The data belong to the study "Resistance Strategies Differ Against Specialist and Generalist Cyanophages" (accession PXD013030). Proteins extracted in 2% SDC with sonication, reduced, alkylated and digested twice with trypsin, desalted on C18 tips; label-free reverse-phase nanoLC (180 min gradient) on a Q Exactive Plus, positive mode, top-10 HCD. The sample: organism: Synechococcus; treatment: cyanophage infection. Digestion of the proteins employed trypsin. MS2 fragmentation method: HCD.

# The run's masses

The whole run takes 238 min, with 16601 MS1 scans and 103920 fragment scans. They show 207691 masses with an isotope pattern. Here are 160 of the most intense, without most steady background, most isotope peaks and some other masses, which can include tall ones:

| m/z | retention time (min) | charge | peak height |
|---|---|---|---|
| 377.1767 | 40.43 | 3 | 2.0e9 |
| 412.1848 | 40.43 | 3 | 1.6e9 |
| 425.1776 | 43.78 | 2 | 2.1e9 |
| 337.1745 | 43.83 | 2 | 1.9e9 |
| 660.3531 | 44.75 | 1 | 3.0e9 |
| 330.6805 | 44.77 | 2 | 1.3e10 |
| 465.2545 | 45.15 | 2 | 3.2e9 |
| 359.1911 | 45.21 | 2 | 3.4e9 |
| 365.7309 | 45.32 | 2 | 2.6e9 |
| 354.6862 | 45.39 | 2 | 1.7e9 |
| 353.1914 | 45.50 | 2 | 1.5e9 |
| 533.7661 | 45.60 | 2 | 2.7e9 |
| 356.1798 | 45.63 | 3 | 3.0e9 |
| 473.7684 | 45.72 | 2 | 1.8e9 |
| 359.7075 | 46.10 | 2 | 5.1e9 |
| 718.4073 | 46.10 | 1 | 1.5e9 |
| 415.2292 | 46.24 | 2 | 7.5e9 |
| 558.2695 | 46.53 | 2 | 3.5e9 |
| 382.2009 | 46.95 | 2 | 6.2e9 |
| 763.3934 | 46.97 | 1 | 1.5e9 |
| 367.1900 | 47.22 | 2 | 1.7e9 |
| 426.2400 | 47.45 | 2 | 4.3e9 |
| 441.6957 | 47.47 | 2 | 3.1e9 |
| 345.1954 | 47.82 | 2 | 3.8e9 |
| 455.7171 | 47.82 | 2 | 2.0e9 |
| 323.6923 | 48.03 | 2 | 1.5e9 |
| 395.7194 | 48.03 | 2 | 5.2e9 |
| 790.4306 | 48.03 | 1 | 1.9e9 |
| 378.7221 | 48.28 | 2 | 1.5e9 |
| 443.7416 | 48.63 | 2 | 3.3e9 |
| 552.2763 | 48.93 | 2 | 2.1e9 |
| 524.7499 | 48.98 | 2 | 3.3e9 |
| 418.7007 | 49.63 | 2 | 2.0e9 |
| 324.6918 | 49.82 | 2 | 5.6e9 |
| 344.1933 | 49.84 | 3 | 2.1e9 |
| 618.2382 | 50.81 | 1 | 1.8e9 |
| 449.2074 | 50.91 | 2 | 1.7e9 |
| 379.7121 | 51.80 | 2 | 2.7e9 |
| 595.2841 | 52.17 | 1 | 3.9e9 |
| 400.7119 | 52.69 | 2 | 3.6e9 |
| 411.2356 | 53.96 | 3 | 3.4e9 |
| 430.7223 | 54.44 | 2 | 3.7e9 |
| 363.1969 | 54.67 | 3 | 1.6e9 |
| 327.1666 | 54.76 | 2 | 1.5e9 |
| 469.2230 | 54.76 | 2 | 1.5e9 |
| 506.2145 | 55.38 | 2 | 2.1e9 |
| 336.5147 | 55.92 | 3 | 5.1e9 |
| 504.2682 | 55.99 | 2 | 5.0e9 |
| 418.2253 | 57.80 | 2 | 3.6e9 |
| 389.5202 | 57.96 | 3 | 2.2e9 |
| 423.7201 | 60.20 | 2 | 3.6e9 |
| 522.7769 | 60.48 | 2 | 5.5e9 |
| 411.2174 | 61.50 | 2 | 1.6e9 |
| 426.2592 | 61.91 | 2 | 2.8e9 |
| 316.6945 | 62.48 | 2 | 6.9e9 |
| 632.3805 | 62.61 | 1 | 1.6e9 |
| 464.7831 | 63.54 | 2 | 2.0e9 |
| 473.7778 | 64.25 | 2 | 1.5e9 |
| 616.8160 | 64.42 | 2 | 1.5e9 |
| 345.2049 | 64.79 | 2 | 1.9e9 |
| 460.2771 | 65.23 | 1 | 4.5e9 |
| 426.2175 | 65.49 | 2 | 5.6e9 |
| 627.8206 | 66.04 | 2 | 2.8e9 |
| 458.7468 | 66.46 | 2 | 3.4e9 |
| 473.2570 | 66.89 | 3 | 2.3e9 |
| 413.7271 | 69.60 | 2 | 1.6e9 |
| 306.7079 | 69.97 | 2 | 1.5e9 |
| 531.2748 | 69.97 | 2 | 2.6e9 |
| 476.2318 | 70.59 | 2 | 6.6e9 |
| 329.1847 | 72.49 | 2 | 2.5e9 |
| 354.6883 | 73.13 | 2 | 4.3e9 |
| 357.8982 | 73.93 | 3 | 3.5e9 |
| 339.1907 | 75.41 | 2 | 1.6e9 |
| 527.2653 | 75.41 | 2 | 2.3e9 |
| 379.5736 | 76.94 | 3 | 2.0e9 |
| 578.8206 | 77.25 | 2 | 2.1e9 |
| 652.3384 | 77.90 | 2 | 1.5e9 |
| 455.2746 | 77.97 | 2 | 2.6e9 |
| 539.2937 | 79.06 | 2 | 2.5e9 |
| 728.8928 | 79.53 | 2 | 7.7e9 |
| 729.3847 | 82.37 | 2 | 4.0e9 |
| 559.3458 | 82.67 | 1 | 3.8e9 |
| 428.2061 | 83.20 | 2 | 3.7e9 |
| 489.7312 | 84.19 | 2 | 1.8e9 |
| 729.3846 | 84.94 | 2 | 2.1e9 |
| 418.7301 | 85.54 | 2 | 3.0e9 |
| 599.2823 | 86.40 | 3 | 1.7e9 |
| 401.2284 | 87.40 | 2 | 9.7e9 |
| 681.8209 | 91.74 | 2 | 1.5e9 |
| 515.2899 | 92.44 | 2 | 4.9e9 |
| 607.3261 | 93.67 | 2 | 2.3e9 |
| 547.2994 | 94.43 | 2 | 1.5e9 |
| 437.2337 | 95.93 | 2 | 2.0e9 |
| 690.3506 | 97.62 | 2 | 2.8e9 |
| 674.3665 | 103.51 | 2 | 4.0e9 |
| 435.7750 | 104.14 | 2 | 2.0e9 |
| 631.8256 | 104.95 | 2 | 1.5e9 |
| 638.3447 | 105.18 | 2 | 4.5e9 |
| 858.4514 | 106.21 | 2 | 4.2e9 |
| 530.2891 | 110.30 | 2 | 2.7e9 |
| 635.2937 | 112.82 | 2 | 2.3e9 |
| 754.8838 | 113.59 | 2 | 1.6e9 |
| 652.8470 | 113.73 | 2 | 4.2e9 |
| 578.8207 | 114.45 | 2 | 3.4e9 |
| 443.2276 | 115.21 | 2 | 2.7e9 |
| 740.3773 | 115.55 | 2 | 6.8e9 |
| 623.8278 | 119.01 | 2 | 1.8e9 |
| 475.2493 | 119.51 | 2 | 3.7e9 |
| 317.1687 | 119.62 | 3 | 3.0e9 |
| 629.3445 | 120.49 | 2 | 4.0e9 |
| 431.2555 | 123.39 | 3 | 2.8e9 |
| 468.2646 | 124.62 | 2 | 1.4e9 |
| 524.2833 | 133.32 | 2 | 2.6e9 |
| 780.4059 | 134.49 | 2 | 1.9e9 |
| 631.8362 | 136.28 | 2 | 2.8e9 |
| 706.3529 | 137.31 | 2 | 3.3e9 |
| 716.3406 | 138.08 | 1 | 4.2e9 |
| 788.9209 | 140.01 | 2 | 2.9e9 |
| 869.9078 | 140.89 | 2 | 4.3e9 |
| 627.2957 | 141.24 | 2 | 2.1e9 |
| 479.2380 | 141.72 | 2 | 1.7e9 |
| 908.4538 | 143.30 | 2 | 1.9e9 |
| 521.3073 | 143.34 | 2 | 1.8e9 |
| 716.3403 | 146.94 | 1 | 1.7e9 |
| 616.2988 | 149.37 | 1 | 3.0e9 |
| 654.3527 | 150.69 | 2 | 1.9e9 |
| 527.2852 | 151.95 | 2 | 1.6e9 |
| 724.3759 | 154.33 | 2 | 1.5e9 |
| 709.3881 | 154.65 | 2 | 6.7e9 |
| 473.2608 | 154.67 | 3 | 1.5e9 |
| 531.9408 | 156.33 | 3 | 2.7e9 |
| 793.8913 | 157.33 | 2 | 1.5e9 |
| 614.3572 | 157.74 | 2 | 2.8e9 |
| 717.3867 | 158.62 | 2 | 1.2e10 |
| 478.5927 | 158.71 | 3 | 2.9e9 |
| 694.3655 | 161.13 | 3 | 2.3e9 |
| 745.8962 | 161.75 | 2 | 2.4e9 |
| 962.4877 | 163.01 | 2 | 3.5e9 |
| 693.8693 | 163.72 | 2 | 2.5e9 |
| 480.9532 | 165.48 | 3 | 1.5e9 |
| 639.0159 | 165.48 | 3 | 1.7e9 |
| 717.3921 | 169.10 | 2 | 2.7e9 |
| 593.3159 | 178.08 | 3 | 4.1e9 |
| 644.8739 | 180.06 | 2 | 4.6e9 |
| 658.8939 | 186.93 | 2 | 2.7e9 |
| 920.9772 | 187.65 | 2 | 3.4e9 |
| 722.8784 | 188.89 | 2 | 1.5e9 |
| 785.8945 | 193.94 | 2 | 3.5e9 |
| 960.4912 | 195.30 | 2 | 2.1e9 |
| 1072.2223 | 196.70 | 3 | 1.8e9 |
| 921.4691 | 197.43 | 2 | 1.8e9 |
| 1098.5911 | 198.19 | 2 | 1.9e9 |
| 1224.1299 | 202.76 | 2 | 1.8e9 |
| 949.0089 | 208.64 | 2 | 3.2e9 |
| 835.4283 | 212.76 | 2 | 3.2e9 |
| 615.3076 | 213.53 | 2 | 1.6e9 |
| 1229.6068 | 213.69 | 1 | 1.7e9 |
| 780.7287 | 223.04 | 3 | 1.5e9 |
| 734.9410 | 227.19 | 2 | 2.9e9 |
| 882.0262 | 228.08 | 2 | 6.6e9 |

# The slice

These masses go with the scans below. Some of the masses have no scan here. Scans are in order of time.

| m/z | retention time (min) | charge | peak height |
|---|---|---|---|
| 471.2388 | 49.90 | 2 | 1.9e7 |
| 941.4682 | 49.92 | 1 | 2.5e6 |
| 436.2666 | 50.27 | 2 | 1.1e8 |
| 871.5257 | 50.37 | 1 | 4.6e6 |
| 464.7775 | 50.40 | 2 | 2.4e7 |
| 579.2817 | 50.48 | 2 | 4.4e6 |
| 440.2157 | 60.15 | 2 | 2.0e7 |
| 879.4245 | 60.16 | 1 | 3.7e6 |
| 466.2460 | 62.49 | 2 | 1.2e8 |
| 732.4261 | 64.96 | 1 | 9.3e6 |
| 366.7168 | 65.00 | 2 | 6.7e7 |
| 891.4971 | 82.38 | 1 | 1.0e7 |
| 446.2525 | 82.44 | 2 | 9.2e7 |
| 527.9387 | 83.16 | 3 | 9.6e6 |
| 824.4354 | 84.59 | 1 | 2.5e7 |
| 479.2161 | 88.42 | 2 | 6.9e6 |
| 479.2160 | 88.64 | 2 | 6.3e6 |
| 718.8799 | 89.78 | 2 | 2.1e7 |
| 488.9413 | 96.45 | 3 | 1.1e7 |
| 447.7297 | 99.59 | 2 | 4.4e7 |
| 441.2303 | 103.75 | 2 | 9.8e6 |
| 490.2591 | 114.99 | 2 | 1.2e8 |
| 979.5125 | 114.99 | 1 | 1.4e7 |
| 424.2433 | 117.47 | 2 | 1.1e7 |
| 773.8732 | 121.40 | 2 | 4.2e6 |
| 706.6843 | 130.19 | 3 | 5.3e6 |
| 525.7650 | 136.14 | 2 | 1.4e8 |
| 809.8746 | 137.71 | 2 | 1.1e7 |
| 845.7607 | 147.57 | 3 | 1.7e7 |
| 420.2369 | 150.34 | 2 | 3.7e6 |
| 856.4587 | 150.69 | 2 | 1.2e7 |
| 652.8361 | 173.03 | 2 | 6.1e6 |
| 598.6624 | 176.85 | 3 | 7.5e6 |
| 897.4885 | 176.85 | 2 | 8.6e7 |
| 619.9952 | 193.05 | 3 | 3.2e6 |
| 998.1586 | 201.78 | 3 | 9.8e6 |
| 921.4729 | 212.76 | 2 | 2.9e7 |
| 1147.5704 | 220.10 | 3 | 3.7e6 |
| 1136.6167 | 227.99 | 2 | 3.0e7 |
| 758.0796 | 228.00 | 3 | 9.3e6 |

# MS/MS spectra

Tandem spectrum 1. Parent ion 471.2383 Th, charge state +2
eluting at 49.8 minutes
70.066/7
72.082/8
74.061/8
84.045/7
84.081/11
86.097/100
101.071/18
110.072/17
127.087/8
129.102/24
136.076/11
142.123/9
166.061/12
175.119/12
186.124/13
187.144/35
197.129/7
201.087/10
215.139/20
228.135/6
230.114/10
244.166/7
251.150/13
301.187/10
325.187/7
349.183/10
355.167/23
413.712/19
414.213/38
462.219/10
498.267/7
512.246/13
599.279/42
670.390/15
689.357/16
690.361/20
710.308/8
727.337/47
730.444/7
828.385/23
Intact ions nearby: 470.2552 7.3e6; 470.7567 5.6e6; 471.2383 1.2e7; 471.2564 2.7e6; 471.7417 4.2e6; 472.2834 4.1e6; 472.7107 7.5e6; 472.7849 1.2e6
Fragment assignments:
74.061,imm. T
84.045,imm. Q-NH3
86.097,imm. L/I
101.071,imm. Q
136.076,imm. Y
175.119,y1
187.144,a2
197.129,b2-H2O
215.139,b2
230.114,internal-TQ
325.187,b3-H2O
349.183,y3
355.167,y6-H2O^2+
512.246,y4
599.279,y5
710.308,y6-NH3
727.337,y6
828.385,y7
Assignment: ITQSYSSR
Estimated confidence: firm

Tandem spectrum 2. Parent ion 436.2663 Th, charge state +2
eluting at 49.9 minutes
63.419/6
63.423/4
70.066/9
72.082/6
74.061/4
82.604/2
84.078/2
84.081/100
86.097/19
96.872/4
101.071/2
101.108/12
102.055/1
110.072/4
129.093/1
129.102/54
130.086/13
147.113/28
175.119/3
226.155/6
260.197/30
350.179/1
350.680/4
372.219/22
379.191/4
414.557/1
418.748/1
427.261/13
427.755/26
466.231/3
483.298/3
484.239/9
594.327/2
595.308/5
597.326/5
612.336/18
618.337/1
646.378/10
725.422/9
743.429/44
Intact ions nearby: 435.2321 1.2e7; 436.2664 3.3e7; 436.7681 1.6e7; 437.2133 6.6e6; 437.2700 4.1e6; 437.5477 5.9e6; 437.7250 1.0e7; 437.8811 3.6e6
Fragment assignments:
70.066,imm. P
72.082,imm. V
74.061,imm. T
84.081,imm. K-NH3
86.097,imm. L/I
101.108,a1
102.055,imm. E
129.102,y1-H2O
130.086,y1-NH3
147.113,y1
226.155,b2
260.197,y2
372.219,y7^2+
427.261,p-H2O^2+
427.755,p-NH3^2+
483.298,b5
484.239,internal-PGTVE
594.327,b6-H2O
595.308,b6-NH3
597.326,internal-PGTVEI
612.336,b6
646.378,y6
725.422,b7
743.429,y7
Assignment: KPGTVEIK
Estimated confidence: firm

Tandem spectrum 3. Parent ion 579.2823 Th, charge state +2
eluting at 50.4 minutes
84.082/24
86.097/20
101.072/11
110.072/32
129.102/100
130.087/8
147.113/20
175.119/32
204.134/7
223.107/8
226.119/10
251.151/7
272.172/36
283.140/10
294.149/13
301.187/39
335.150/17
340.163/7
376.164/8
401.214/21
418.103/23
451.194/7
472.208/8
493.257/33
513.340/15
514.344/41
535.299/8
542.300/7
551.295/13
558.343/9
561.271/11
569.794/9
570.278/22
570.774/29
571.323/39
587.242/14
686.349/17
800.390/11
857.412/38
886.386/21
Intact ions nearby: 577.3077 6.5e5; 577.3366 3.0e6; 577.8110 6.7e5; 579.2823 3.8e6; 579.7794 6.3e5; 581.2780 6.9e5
Fragment assignments:
84.082,imm. K-NH3
86.097,imm. L/I
175.119,y1
283.140,b3-H2O
340.163,b4-H2O
401.214,y3
493.257,y9^2+
570.278,p-H2O^2+
571.323,y5
587.242,b6
686.349,y6
800.390,y7
857.412,y8
Assignment: GDKGNN(deam)GLPER
Estimated confidence: good

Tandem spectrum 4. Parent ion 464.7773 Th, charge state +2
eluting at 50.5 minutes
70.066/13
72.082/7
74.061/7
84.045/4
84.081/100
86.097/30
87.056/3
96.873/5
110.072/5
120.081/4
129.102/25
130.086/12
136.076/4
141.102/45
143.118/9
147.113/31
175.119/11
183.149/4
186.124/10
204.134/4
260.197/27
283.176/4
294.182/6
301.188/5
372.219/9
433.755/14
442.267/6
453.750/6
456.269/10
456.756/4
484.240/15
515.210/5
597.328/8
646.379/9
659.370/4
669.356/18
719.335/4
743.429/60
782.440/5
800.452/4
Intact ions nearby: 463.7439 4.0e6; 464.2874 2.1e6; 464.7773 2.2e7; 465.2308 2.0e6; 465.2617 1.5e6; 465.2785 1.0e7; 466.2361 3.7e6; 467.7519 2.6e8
Against scan 2, this peptide measures about 57.02 Da heavier. Shared peaks include that scan's y1, y2, y6, y7 and y7^2+. Moved by the same mass: scan 2's b2 to 283.176, b6 to 669.356, b7 to 782.440.
Fragment assignments:
70.066,imm. P
72.082,imm. V
74.061,imm. T
84.045,imm. E-H2O
84.081,imm. K-NH3
86.097,imm. L/I
129.102,y1-H2O
130.086,y1-NH3
147.113,y1
260.197,y2
283.176,b2
372.219,y7^2+
484.240,internal-PGTVE
597.328,internal-PGTVEI
646.379,y6
669.356,b6
743.429,y7
782.440,b7
Assignment: K(cam)PGTVEIK
Estimated confidence: tentative
Lower-ranked matches: (cam)-KPGTVEIK [speculative]

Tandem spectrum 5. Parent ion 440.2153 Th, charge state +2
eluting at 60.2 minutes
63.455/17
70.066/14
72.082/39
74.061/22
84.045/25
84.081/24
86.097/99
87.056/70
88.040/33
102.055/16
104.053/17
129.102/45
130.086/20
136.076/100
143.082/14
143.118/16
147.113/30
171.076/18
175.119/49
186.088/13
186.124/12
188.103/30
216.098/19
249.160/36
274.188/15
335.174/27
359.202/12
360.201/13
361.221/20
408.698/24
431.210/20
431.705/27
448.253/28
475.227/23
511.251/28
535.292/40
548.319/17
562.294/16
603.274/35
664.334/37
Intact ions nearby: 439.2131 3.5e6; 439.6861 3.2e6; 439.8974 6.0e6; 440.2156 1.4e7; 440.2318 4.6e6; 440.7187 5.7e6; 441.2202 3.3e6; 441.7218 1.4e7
Fragment assignments:
74.061,imm. T
84.045,imm. E-H2O
84.081,imm. K-NH3
86.097,imm. L/I
87.056,a1
102.055,imm. E
104.053,imm. M
129.102,y1-H2O
130.086,y1-NH3
147.113,y1
188.103,a2
216.098,b2
335.174,y3
431.210,p-H2O^2+
431.705,p-NH3^2+
535.292,y5
664.334,y6
Assignment: NTESLGMK
Estimated confidence: good
Lower-ranked matches: YLEDSPR [speculative]

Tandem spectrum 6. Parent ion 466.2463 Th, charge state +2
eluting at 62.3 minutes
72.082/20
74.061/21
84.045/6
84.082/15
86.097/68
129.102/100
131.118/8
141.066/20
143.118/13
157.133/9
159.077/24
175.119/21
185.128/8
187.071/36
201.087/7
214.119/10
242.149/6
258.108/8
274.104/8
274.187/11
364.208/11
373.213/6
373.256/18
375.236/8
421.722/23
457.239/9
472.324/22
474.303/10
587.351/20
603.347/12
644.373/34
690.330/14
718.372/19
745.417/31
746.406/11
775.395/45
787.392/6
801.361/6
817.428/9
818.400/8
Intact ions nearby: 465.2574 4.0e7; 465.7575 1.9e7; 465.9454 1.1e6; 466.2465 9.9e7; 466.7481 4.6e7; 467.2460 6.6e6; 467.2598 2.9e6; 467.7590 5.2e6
Fragment assignments:
72.082,imm. V
74.061,imm. T
159.077,a2
175.119,y1
187.071,b2
274.104,internal-DTG
274.187,y2
364.208,y7-H2O^2+
373.213,y7^2+
373.256,y3
421.722,y8-H2O^2+
457.239,p-H2O^2+
472.324,y4
587.351,y5
644.373,y6
745.417,y7
Assignment: ADTGDVVVR
Estimated confidence: firm

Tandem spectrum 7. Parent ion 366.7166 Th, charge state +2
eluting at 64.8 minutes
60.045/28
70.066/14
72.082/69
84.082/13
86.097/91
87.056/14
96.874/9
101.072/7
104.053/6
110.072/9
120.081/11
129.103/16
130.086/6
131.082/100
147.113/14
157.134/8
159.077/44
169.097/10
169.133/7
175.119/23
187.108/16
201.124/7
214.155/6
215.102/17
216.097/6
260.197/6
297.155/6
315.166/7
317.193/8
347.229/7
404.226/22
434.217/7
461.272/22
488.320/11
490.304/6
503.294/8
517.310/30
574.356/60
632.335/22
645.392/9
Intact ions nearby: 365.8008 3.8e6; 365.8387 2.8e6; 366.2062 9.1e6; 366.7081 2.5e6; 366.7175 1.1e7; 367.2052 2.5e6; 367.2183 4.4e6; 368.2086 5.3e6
Fragment assignments:
60.045,a1
84.082,imm. K-NH3
86.097,imm. L/I
87.056,imm. N
129.103,y1-H2O
130.086,y1-NH3
131.082,a2
147.113,y1
159.077,b2
201.124,internal-SL
260.197,y2
297.155,internal-LNS-H2O
315.166,internal-LNS
347.229,y3
461.272,y4
574.356,y5
645.392,y6
Assignment: SALNSLK
Estimated confidence: firm

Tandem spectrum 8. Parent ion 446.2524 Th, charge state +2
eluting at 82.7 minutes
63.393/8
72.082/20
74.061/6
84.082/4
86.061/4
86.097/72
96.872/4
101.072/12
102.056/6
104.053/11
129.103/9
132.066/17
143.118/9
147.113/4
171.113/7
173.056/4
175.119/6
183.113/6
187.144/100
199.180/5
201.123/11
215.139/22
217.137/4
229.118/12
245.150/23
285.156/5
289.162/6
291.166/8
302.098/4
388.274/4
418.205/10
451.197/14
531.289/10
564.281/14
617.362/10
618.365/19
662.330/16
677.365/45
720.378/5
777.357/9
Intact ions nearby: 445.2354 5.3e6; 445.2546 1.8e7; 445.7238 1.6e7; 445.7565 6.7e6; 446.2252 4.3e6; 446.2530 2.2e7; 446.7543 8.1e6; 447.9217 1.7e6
Fragment assignments:
74.061,a1
84.082,imm. K-NH3
86.097,imm. L/I
129.103,y1-H2O
147.113,y1
187.144,a2
215.139,b2
291.166,y3
451.197,y4
564.281,y5
677.365,y6
Assignment: TILIC(cam)SGK
Estimated confidence: firm
Probably mixed in: LDMIENR (2+), giving y1 175.119, b2 229.118, y2 289.162, y3 418.205, y4 531.289, y5 662.330, y6 777.357

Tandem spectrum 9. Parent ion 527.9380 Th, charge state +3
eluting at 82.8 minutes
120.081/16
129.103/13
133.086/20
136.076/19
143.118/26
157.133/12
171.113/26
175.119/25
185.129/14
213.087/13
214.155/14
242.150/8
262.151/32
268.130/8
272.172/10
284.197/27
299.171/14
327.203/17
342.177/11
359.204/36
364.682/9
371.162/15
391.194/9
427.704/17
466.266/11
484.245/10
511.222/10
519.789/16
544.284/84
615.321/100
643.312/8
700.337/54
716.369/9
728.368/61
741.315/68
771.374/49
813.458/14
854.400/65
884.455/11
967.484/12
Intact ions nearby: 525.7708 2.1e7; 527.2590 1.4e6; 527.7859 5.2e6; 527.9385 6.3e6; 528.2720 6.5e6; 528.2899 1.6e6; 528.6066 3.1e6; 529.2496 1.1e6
Fragment assignments:
157.133,internal-LA-CO
175.119,y1
185.129,internal-LA
213.087,internal-PD
242.150,internal-LAG
262.151,y2
342.177,y3-NH3
359.204,y3
371.162,b6^2+
427.704,b7^2+
484.245,b8^2+
511.222,b4-H2O
544.284,y5
615.321,y6
741.315,b6
854.400,b7
967.484,b8
Assignment: ERENPDLLAGQPSR
Estimated confidence: firm

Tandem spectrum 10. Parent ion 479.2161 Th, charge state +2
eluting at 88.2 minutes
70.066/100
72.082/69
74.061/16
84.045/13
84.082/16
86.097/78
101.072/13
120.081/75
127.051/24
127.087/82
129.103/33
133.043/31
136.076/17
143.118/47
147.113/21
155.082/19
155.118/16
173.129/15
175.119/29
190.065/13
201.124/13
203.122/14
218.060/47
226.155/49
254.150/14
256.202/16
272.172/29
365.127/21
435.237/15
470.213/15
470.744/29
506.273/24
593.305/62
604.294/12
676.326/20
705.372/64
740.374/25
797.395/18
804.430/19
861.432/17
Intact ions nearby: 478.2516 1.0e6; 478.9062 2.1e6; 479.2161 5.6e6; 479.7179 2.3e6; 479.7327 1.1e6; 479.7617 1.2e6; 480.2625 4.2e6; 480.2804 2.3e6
Fragment assignments:
70.066,imm. P
120.081,imm. F
133.043,a1
136.076,imm. Y
175.119,y1
190.065,a2
218.060,b2
272.172,y2
365.127,b3
435.237,y3
470.213,p-H2O^2+
506.273,y4
593.305,y5
740.374,y6
797.395,y7
Assignment: C(cam)GFSAYPR
Estimated confidence: firm

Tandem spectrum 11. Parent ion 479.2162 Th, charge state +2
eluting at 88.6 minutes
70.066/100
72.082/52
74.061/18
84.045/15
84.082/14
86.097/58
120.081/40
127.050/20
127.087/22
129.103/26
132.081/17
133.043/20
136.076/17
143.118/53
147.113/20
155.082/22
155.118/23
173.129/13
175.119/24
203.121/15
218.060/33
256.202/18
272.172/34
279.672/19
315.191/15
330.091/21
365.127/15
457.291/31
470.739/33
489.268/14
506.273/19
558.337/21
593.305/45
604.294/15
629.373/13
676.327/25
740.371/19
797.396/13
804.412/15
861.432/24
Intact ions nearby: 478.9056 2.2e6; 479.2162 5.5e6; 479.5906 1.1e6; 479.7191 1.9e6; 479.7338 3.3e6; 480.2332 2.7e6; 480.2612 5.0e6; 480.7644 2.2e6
The same precursor as scan 10 and at about the same time. The peaks in common include that scan's b2, b3, y1, y2, y4, y5, y6 and y7.
Fragment assignments:
70.066,imm. P
120.081,imm. F
133.043,a1
136.076,imm. Y
175.119,y1
218.060,b2
272.172,y2
365.127,b3
506.273,y4
593.305,y5
740.371,y6
797.396,y7
Assignment: C(cam)GFSAYPR
Estimated confidence: firm

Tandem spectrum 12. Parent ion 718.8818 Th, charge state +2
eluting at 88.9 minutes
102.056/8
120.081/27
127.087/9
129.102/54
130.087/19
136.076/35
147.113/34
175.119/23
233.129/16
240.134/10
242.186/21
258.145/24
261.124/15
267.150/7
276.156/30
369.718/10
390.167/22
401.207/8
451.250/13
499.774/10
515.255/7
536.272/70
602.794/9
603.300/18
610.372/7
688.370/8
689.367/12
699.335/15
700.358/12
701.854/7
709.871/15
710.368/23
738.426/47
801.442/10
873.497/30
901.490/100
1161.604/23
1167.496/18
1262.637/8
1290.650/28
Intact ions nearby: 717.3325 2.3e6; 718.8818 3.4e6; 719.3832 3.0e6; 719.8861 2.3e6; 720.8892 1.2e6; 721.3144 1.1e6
Fragment assignments:
102.056,imm. E
129.102,y1-H2O
130.087,y1-NH3
136.076,imm. Y
147.113,y1
233.129,internal-YP-CO
258.145,y2-H2O
261.124,internal-YP
276.156,y2
369.718,b6^2+
390.167,internal-PYE
451.250,b7^2+
499.774,b8^2+
536.272,y4
610.372,b5
688.370,internal-PVTVQY
699.335,y5
709.871,p-H2O^2+
710.368,p-NH3^2+
738.426,b6
873.497,a7
901.490,b7
1161.604,b9
1290.650,b10
Assignment: (cam)-RPVTVQYPYEK
Estimated confidence: speculative

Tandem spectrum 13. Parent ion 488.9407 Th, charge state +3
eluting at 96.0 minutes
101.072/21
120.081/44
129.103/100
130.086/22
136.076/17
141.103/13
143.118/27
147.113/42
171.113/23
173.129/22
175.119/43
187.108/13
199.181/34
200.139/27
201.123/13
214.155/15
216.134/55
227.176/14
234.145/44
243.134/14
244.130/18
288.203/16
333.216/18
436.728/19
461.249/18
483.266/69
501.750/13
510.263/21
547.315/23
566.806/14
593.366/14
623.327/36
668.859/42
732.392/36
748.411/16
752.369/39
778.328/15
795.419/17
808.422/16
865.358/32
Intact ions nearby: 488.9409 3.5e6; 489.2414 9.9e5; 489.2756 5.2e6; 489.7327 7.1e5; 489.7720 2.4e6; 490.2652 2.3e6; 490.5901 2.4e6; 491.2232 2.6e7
Fragment assignments:
120.081,imm. F
129.103,y1-H2O
130.086,y1-NH3
141.103,b3-H2O^2+
143.118,internal-GI-CO
147.113,y1
171.113,internal-GI
187.108,internal-VS
216.134,y2-H2O
234.145,y2
333.216,y3
436.728,b8^2+
483.266,p-NH3^3+
501.750,b9-NH3^2+
510.263,b9^2+
566.806,b10^2+
593.366,y5
668.859,y12^2+
795.419,y7
Assignment: KGIDK(cam)ASDFLVSK
Estimated confidence: tentative
Lower-ranked matches: KGID(cam)KASDFLVSK [speculative]

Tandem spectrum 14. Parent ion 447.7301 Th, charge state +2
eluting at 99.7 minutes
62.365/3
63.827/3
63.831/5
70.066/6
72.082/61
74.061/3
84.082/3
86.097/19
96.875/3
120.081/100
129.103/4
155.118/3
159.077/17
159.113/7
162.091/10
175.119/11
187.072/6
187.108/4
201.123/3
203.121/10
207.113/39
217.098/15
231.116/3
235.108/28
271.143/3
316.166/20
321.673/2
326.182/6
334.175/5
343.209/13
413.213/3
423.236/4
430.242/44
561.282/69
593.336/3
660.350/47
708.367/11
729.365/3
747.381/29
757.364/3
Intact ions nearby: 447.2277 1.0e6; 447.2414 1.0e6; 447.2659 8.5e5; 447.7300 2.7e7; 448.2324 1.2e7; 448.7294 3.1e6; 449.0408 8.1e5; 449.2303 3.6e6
Fragment assignments:
70.066,imm. P
72.082,imm. V
120.081,imm. F
159.113,internal-SV-CO
175.119,y1
187.108,internal-SV
203.121,internal-VM-CO
207.113,a2
217.098,b2-H2O
231.116,internal-VM
235.108,b2
316.166,b3-H2O
321.673,y6-H2O^2+
326.182,y3-NH3
334.175,b3
343.209,y3
413.213,y4-NH3
430.242,y4
561.282,y5
660.350,y6
729.365,y7-H2O
747.381,y7
Assignment: FSVMSPAR
Estimated confidence: firm

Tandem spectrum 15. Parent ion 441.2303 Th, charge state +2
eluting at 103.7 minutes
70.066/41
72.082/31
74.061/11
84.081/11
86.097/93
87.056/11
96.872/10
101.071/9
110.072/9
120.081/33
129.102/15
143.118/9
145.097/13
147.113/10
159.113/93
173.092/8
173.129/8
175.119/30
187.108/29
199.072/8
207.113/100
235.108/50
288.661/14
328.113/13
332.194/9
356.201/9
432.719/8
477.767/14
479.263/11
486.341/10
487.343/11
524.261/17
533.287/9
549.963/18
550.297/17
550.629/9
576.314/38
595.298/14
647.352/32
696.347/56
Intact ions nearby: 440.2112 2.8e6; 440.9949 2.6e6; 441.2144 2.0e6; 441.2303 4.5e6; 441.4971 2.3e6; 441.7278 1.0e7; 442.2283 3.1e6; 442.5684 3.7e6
Fragment assignments:
70.066,imm. P
84.081,imm. K-NH3
101.071,imm. Q
120.081,imm. F
129.102,y1-H2O
147.113,y1
187.108,y2-NH3
207.113,a2
235.108,b2
288.661,y5^2+
332.194,y3
432.719,p-NH3^2+
479.263,y4
576.314,y5
647.352,y6
Assignment: SFAPFQGK
Estimated confidence: firm

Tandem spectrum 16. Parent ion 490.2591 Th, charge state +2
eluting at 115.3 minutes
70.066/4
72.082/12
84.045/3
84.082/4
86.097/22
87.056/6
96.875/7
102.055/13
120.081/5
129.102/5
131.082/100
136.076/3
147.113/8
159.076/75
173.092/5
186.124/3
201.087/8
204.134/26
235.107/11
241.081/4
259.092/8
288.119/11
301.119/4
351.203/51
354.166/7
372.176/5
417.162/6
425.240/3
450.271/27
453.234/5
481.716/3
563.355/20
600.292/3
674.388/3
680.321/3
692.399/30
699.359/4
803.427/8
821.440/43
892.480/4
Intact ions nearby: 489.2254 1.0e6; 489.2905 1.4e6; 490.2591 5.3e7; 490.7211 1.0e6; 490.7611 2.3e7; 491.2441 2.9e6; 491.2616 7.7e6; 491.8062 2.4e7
Fragment assignments:
72.082,imm. V
84.045,imm. E-H2O
84.082,imm. K-NH3
86.097,imm. L/I
102.055,imm. E
120.081,imm. F
129.102,y1-H2O
131.082,a2
147.113,y1
159.076,b2
173.092,internal-AE-CO
186.124,y2-H2O
201.087,internal-AE
204.134,y2
241.081,internal-EE-H2O
259.092,internal-EE
288.119,b3
351.203,y3
354.166,internal-EEI-H2O
372.176,internal-EEI
417.162,b4
450.271,y4
563.355,y5
674.388,y6-H2O
692.399,y6
803.427,y7-H2O
821.440,y7
892.480,y8
Assignment: SAEEIVFGK
Estimated confidence: firm

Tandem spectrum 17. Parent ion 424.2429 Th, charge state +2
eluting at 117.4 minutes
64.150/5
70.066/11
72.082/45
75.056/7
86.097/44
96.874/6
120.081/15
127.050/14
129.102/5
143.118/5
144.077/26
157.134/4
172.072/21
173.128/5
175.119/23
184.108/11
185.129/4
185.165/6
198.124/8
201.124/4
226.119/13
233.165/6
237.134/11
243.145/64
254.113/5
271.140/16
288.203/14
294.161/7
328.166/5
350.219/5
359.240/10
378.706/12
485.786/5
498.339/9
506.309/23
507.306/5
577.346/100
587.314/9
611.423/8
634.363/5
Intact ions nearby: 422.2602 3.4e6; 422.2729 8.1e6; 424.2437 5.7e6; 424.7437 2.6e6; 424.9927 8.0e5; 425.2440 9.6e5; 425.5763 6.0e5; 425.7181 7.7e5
Fragment assignments:
72.082,imm. V
86.097,imm. L/I
120.081,imm. F
144.077,a1
157.134,internal-AL-CO
172.072,b1
175.119,y1
185.129,internal-AL
243.145,a2
254.113,b2-NH3
271.140,b2
288.203,y2
359.240,y3
506.309,y4
577.346,y5
Assignment: (cam)-NVAFALR
Estimated confidence: good

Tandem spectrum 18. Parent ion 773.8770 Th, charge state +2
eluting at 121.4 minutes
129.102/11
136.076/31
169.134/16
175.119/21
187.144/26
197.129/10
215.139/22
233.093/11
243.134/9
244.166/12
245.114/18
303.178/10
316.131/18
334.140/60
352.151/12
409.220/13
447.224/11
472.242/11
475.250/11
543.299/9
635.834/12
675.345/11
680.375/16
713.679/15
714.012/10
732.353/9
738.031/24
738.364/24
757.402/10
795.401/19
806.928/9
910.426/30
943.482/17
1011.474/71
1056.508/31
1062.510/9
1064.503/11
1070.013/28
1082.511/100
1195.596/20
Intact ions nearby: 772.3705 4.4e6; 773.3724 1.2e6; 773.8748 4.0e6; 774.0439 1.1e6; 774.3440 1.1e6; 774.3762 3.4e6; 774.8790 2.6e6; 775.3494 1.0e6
Fragment assignments:
136.076,imm. Y
175.119,y1
187.144,internal-TI-CO
197.129,internal-TI-H2O
215.139,internal-TI
233.093,b2-H2O
334.140,b3-H2O
352.151,b3
409.220,y3
447.224,b4-H2O
680.375,y6
795.401,y7
910.426,y8
1011.474,y9
1064.503,y10-H2O
1082.511,y10
1195.596,y11
Assignment: YSTIATDDSAIYAR
Estimated confidence: firm

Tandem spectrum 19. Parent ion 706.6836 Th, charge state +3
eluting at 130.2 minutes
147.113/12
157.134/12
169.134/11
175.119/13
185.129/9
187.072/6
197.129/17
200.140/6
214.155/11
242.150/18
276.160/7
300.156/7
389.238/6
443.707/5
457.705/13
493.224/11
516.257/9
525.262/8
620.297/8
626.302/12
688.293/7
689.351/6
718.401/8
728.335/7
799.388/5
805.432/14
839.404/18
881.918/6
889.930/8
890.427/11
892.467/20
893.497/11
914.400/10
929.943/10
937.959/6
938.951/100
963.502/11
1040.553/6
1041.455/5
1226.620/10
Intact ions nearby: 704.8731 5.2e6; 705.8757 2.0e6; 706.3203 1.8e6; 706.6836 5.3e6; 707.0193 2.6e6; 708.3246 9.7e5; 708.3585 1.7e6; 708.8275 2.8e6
Fragment assignments:
147.113,y1
169.134,internal-VP-CO
187.072,internal-GE
197.129,internal-VP
214.155,a3
242.150,b3
389.238,y3
516.257,internal-PFRD
626.302,y17^3+
718.401,y6
728.335,internal-PFRDPD
805.432,y7
881.918,y16-NH3^2+
890.427,y16^2+
892.467,y8
929.943,y17-H2O^2+
938.951,y17^2+
963.502,y9
Assignment: AAVPFRDPDGEASSSEILEK
Estimated confidence: good

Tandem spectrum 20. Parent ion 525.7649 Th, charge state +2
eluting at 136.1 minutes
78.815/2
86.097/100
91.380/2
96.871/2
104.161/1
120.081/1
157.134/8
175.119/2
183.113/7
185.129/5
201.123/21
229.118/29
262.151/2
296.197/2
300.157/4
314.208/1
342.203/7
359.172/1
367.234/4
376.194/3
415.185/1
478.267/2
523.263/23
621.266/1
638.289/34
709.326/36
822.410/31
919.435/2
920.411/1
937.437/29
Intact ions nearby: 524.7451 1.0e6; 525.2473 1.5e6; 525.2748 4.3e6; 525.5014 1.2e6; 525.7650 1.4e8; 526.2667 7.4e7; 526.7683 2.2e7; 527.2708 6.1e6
Fragment assignments:
86.097,imm. L/I
120.081,imm. F
157.134,internal-LA-CO
175.119,y1
185.129,internal-LA
201.123,a2
229.118,b2
262.151,y2
300.157,internal-DLA
314.208,a3
342.203,b3
376.194,y3
415.185,internal-DLAD
523.263,y4
621.266,y5-NH3
638.289,y5
709.326,y6
822.410,y7
919.435,y8-H2O
920.411,y8-NH3
937.437,y8
Assignment: IDLADFNSR
Estimated confidence: firm

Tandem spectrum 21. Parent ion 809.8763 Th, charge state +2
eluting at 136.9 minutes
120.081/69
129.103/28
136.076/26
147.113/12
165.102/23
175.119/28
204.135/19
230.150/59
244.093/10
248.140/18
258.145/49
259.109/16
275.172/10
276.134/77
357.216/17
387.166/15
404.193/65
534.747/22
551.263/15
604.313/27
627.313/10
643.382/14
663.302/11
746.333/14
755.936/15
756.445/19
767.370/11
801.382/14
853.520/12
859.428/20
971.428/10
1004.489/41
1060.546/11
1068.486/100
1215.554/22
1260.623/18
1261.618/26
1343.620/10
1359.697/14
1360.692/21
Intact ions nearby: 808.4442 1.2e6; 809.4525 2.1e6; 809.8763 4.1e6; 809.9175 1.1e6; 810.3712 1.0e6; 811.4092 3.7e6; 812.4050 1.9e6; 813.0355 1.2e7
Fragment assignments:
120.081,imm. F
129.103,y1-H2O
136.076,imm. Y
147.113,y1
204.135,y2
248.140,a2
258.145,y3-NH3
259.109,b2-NH3
275.172,y3
276.134,b2
387.166,b3-NH3
404.193,b3
534.747,y10^2+
551.263,b4
604.313,y6
663.302,y12-H2O^2+
767.370,y7
971.428,y9
1004.489,y10-CH4SO
1068.486,y10
1215.554,y11
1343.620,y12
Assignment: FQQFPGM(ox)YPTMAGK
Estimated confidence: firm

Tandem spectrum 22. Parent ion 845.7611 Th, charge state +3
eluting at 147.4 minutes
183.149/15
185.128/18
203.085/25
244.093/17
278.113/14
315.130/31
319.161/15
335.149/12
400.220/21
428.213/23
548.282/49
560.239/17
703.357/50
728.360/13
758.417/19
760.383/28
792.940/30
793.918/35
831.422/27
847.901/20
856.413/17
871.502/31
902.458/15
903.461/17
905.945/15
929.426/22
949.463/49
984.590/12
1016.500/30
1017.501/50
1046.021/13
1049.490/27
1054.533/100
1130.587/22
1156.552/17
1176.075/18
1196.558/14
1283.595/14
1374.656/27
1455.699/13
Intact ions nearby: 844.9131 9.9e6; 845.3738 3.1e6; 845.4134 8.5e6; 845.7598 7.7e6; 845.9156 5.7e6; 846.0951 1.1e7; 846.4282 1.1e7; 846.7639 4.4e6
Fragment assignments:
185.128,b2
244.093,internal-GGE
315.130,internal-QGE
335.149,y2
400.220,a5
428.213,b5
728.360,y13^2+
847.901,y15-NH3^2+
856.413,y15^2+
905.945,y16^2+
929.426,y8
949.463,y17^2+
1046.021,y19-NH3^2+
1054.533,y19^2+
1156.552,y10
1176.075,y22^2+
1455.699,y13
Assignment: IAGGEPISVQQGEINLSGHAIEC(cam)R
Estimated confidence: good
Probably mixed in: MAIDEINAAGGVEVDGK (2+), giving b2 203.085, y3 319.161, b5 560.239, y7 703.357, y8 760.383, y9 831.422, y10 902.458, y11 1016.500

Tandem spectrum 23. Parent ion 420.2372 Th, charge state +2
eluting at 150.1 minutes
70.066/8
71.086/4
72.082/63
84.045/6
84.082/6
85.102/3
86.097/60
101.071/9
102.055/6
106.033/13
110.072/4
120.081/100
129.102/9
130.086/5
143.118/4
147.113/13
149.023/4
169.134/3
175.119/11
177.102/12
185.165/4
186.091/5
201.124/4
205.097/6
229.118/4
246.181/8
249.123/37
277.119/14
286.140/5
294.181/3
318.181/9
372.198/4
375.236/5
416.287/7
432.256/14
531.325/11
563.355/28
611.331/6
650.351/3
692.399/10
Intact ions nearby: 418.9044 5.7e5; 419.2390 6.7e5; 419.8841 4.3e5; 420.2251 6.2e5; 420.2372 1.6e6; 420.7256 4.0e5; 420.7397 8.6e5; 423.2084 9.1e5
Fragment assignments:
72.082,imm. V
84.045,imm. E-H2O
84.082,imm. K-NH3
86.097,imm. L/I
102.055,imm. E
120.081,imm. F
129.102,y1-H2O
130.086,y1-NH3
147.113,y1
177.102,internal-FG-CO
205.097,internal-FG
246.181,y2
249.123,a2
277.119,b2
318.181,internal-FGL
416.287,y4
563.355,y5
692.399,y6
Assignment: FEFGLVK
Estimated confidence: firm

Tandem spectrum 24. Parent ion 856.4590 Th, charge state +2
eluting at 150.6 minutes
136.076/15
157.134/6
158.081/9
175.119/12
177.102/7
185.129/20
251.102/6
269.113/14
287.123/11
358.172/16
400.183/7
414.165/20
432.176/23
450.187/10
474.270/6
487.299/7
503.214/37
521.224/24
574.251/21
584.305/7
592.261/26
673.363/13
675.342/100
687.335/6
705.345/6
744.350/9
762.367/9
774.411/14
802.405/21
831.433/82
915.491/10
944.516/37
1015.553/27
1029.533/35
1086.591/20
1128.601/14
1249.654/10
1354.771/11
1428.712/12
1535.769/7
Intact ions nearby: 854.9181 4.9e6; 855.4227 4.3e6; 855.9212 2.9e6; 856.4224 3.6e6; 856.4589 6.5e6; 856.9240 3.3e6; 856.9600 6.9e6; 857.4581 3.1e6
Fragment assignments:
157.134,a2
175.119,y1
185.129,b2
400.183,internal-VGDQ
487.299,y4
584.305,b6
673.363,y6
802.405,y7
915.491,y8
1029.533,y9
1128.601,y10
1428.712,y13
Assignment: LAVGDQVNLEADQLAR
Estimated confidence: good

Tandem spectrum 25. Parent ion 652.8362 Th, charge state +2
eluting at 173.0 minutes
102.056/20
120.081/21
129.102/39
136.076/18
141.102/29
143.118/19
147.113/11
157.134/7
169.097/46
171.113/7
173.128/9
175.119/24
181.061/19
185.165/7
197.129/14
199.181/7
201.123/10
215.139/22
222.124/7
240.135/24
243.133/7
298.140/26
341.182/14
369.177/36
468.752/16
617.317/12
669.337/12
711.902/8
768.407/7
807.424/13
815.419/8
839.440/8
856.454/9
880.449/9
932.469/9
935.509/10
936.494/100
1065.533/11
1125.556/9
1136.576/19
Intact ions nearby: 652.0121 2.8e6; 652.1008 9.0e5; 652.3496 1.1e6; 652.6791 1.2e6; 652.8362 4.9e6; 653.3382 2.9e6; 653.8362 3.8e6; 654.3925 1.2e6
Fragment assignments:
102.056,imm. E
120.081,imm. F
141.102,a2
143.118,internal-AV-CO
169.097,b2
171.113,internal-AV
175.119,y1
222.124,b3-H2O
240.135,b3
298.140,internal-PAE
341.182,a4
369.177,b4
468.752,y8^2+
617.317,y11^2+
669.337,y5
768.407,y6
839.440,y7
936.494,y8
1065.533,y9
1136.576,y10
Assignment: APAEPAVAEFFR
Estimated confidence: firm

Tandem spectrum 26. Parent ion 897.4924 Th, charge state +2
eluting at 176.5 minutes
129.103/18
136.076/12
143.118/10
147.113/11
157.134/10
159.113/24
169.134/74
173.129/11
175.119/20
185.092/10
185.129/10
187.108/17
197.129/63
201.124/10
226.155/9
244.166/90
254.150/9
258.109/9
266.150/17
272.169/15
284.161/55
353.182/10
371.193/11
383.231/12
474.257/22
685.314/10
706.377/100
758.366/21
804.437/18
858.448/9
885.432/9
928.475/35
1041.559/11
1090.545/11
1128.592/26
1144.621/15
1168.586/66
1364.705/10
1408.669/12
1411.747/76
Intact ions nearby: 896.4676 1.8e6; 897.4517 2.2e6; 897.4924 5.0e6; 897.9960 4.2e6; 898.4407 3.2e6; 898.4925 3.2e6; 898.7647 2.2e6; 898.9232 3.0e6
Fragment assignments:
129.103,y1-H2O
147.113,y1
159.113,a2
169.134,internal-VP-CO
173.129,internal-SL-CO
185.092,internal-PS
187.108,b2
197.129,internal-VP
201.124,internal-SL
226.155,y2-H2O
244.166,y2
266.150,b3-H2O
284.161,b3
371.193,internal-PSVS
383.231,b4
706.377,y14^2+
758.366,y7
804.437,y16^2+
928.475,y9
1041.559,y10
1128.592,y11
1411.747,y14
Assignment: SVPVPSVSLGLGNDLDPK
Estimated confidence: good

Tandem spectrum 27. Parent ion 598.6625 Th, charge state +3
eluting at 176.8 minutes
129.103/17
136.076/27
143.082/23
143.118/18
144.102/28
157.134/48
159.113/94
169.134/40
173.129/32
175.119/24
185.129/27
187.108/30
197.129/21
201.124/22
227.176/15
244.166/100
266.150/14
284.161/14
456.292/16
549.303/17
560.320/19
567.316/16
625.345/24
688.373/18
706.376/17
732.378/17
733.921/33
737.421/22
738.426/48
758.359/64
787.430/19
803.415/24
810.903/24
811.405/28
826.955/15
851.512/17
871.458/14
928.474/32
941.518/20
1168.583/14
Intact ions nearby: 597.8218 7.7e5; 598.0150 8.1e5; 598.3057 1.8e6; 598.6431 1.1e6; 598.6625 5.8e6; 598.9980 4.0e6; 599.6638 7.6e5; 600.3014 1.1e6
The same neutral mass as scan 26, at another charge and at about the same time. Shared peaks include that scan's b2, b3, y2, y9 and y14^2+.
Fragment assignments:
129.103,y1-H2O
159.113,a2
187.108,b2
244.166,y2
266.150,b3-H2O
284.161,b3
549.303,b6-H2O
567.316,b6
706.376,y14^2+
871.458,y8
928.474,y9
Assignment: SVPVPSVSLGLGNDLDPK
Estimated confidence: good

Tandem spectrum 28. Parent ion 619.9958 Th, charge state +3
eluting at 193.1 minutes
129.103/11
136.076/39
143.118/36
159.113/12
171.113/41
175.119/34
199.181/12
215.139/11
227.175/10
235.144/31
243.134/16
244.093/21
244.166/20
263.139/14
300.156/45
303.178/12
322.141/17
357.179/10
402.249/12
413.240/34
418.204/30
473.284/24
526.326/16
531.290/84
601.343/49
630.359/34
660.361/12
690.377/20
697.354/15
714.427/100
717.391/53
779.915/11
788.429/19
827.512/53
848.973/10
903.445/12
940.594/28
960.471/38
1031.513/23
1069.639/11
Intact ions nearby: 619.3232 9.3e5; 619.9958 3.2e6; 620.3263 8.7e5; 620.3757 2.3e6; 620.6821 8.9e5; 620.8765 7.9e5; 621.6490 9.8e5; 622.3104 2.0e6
Fragment assignments:
129.103,y1-H2O
136.076,imm. Y
244.166,y2
660.361,b6
717.391,b7
Assignment: SAIQFIGYDSILTSDPK selected as M+3
Estimated confidence: tentative
Lower-ranked matches: GLEGGTDLPIGRAC(cam)ITAR selected as M+1 [speculative]

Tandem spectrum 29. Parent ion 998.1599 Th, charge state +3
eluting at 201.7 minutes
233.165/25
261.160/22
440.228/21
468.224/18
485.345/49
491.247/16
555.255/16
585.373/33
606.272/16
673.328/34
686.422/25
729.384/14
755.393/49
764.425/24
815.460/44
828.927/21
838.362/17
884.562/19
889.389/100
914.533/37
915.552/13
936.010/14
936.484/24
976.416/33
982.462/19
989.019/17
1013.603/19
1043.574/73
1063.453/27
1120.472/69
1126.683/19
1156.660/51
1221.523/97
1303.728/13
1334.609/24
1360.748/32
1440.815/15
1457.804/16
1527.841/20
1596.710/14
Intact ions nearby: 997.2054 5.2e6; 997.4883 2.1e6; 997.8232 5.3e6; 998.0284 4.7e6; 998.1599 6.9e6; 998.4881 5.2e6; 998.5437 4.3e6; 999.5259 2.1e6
Fragment assignments:
233.165,internal-FI-CO
261.160,internal-FI
491.247,y4
606.272,y5
729.384,b6
755.393,b13^2+
828.927,b14^2+
889.389,y8
976.416,y9
1063.453,y10
1120.472,y11
1221.523,y12
1334.609,y13
1596.710,y15
Assignment: LGPWM(ox)KPIIDNIDFITGSSPGEDSEQK selected as M+2
Estimated confidence: tentative
Lower-ranked matches: LGPW(ox)MKPIIDNIDFITGSSPGEDSEQK selected as M+2 [speculative]

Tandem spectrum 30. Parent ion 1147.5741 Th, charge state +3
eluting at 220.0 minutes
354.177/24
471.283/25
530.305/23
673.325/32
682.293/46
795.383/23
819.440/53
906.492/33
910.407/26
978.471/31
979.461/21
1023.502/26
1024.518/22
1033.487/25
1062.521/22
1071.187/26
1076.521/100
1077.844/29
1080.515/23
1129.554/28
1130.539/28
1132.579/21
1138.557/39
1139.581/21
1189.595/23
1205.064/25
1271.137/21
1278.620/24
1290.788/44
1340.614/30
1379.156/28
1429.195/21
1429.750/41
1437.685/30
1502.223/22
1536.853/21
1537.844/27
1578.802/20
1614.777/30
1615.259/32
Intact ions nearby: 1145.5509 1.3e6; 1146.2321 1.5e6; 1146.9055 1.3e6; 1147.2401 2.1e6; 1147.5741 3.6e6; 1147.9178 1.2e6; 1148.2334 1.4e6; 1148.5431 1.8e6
Fragment assignments:
471.283,y4
819.440,y7
1062.521,b9
1076.521,y29^3+
1132.579,y20^2+
1189.595,y22^2+
1271.137,y23^2+
1429.195,y26-NH3^2+
1437.685,y26^2+
Assignment: VIPQQGEFYGGWITSQVEGPFKGDPNHPELI selected as M+1
Estimated confidence: tentative

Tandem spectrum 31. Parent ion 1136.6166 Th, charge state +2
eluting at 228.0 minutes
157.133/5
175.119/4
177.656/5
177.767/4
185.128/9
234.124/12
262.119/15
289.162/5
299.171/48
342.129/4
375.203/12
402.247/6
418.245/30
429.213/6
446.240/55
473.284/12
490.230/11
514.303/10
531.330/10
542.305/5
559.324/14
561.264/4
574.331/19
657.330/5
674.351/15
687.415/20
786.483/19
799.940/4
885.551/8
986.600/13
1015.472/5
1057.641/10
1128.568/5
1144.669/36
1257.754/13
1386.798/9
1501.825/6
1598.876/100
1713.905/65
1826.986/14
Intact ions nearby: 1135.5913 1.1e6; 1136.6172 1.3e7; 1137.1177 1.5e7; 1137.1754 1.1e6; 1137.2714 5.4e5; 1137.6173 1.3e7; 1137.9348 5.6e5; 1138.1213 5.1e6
Fragment assignments:
157.133,a2
175.119,y1
185.128,b2
234.124,internal-NF-CO
262.119,internal-NF
289.162,y2
299.171,b3
342.129,internal-PDE
375.203,internal-LNF
402.247,y3
418.245,a4
429.213,b4-NH3
446.240,b4
473.284,y4
490.230,internal-NFID
531.330,a5
559.324,b5
574.331,y5
657.330,b6-NH3
674.351,b6
687.415,y6
786.483,y7
799.940,y15^2+
885.551,y8
986.600,y9
1015.472,b9
1057.641,y10
1128.568,b10
1144.669,y11
1257.754,y12
1386.798,y13
1501.825,y14
1598.876,y15
1713.905,y16
1826.986,y17
Assignment: ALNFIDPDEISATVVLTALNR
Estimated confidence: firm

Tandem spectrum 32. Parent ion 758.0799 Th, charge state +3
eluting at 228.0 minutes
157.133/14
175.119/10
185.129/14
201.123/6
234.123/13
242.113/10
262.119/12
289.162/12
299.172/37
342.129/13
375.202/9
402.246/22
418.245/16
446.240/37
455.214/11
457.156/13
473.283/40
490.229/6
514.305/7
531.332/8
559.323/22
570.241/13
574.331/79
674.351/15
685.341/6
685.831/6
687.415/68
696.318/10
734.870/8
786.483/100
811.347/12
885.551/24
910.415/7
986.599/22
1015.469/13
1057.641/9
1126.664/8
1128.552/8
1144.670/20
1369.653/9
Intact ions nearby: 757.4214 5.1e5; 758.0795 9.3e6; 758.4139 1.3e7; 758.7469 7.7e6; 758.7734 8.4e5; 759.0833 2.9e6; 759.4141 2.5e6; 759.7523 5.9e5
Same neutral mass as scan 31, in a different charge state and at about the same time. Shared peaks include scan 31's y4, y5, y6, y7, y8, y9, y10 and y11.
Fragment assignments:
157.133,a2
175.119,y1
185.129,b2
201.123,internal-IS
234.123,internal-NF-CO
262.119,internal-NF
289.162,y2
299.172,b3
342.129,internal-PDE
375.202,internal-LNF
402.246,y3
418.245,a4
446.240,b4
455.214,internal-PDEI
457.156,internal-DPDE
473.283,y4
490.229,internal-NFID
531.332,a5
559.323,b5
574.331,y5
674.351,b6
687.415,y6
786.483,y7
885.551,y8
986.599,y9
1015.469,b9
1057.641,y10
1126.664,y11-H2O
1128.552,b10
1144.670,y11
1369.653,b13-H2O
Assignment: ALNFIDPDEISATVVLTALNR
Estimated confidence: firm

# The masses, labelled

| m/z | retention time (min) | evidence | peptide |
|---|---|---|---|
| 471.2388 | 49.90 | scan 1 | ITQSYSSR |
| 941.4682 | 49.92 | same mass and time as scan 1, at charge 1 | ITQSYSSR |
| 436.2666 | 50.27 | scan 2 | KPGTVEIK |
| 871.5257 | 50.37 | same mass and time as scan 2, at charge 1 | KPGTVEIK |
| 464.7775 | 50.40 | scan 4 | K(cam)PGTVEIK (site uncertain) |
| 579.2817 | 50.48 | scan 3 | GDKGNN(deam)GLPER |
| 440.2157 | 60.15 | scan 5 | NTESLGMK |
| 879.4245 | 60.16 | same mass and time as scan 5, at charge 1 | NTESLGMK |
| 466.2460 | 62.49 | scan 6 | ADTGDVVVR |
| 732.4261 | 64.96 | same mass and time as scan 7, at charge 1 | SALNSLK |
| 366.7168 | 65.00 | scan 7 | SALNSLK |
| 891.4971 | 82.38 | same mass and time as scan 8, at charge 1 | TILIC(cam)SGK |
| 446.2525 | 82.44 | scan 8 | TILIC(cam)SGK |
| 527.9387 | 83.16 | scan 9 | ERENPDLLAGQPSR |
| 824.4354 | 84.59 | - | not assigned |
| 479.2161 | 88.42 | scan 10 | C(cam)GFSAYPR |
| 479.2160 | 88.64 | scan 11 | C(cam)GFSAYPR |
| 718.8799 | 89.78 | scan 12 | (cam)-RPVTVQYPYEK (only a guess) |
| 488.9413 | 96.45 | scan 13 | KGIDK(cam)ASDFLVSK (uncertain) |
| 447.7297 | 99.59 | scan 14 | FSVMSPAR |
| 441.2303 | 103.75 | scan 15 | SFAPFQGK |
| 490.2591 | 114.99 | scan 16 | SAEEIVFGK |
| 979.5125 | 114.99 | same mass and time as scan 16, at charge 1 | SAEEIVFGK |
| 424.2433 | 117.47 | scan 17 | (cam)-NVAFALR |
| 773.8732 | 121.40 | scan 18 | YSTIATDDSAIYAR |
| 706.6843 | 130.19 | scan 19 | AAVPFRDPDGEASSSEILEK |
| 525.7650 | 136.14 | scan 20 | IDLADFNSR |
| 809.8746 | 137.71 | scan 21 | FQQFPGM(ox)YPTMAGK |
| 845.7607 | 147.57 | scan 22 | IAGGEPISVQQGEINLSGHAIEC(cam)R |
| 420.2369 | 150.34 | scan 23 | FEFGLVK |
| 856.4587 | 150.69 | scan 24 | LAVGDQVNLEADQLAR |
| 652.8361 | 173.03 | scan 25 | APAEPAVAEFFR |
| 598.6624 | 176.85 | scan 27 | SVPVPSVSLGLGNDLDPK |
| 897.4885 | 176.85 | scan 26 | SVPVPSVSLGLGNDLDPK |
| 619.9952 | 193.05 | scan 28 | SAIQFIGYDSILTSDPK selected as M+3 (only a guess) |
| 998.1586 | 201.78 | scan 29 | LGPWM(ox)KPIIDNIDFITGSSPGEDSEQK selected as M+2 (site uncertain) |
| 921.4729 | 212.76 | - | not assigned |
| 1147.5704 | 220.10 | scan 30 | VIPQQGEFYGGWITSQVEGPFKGDPNHPELI selected as M+1 (uncertain) |
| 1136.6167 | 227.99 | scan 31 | ALNFIDPDEISATVVLTALNR |
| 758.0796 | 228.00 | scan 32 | ALNFIDPDEISATVVLTALNR |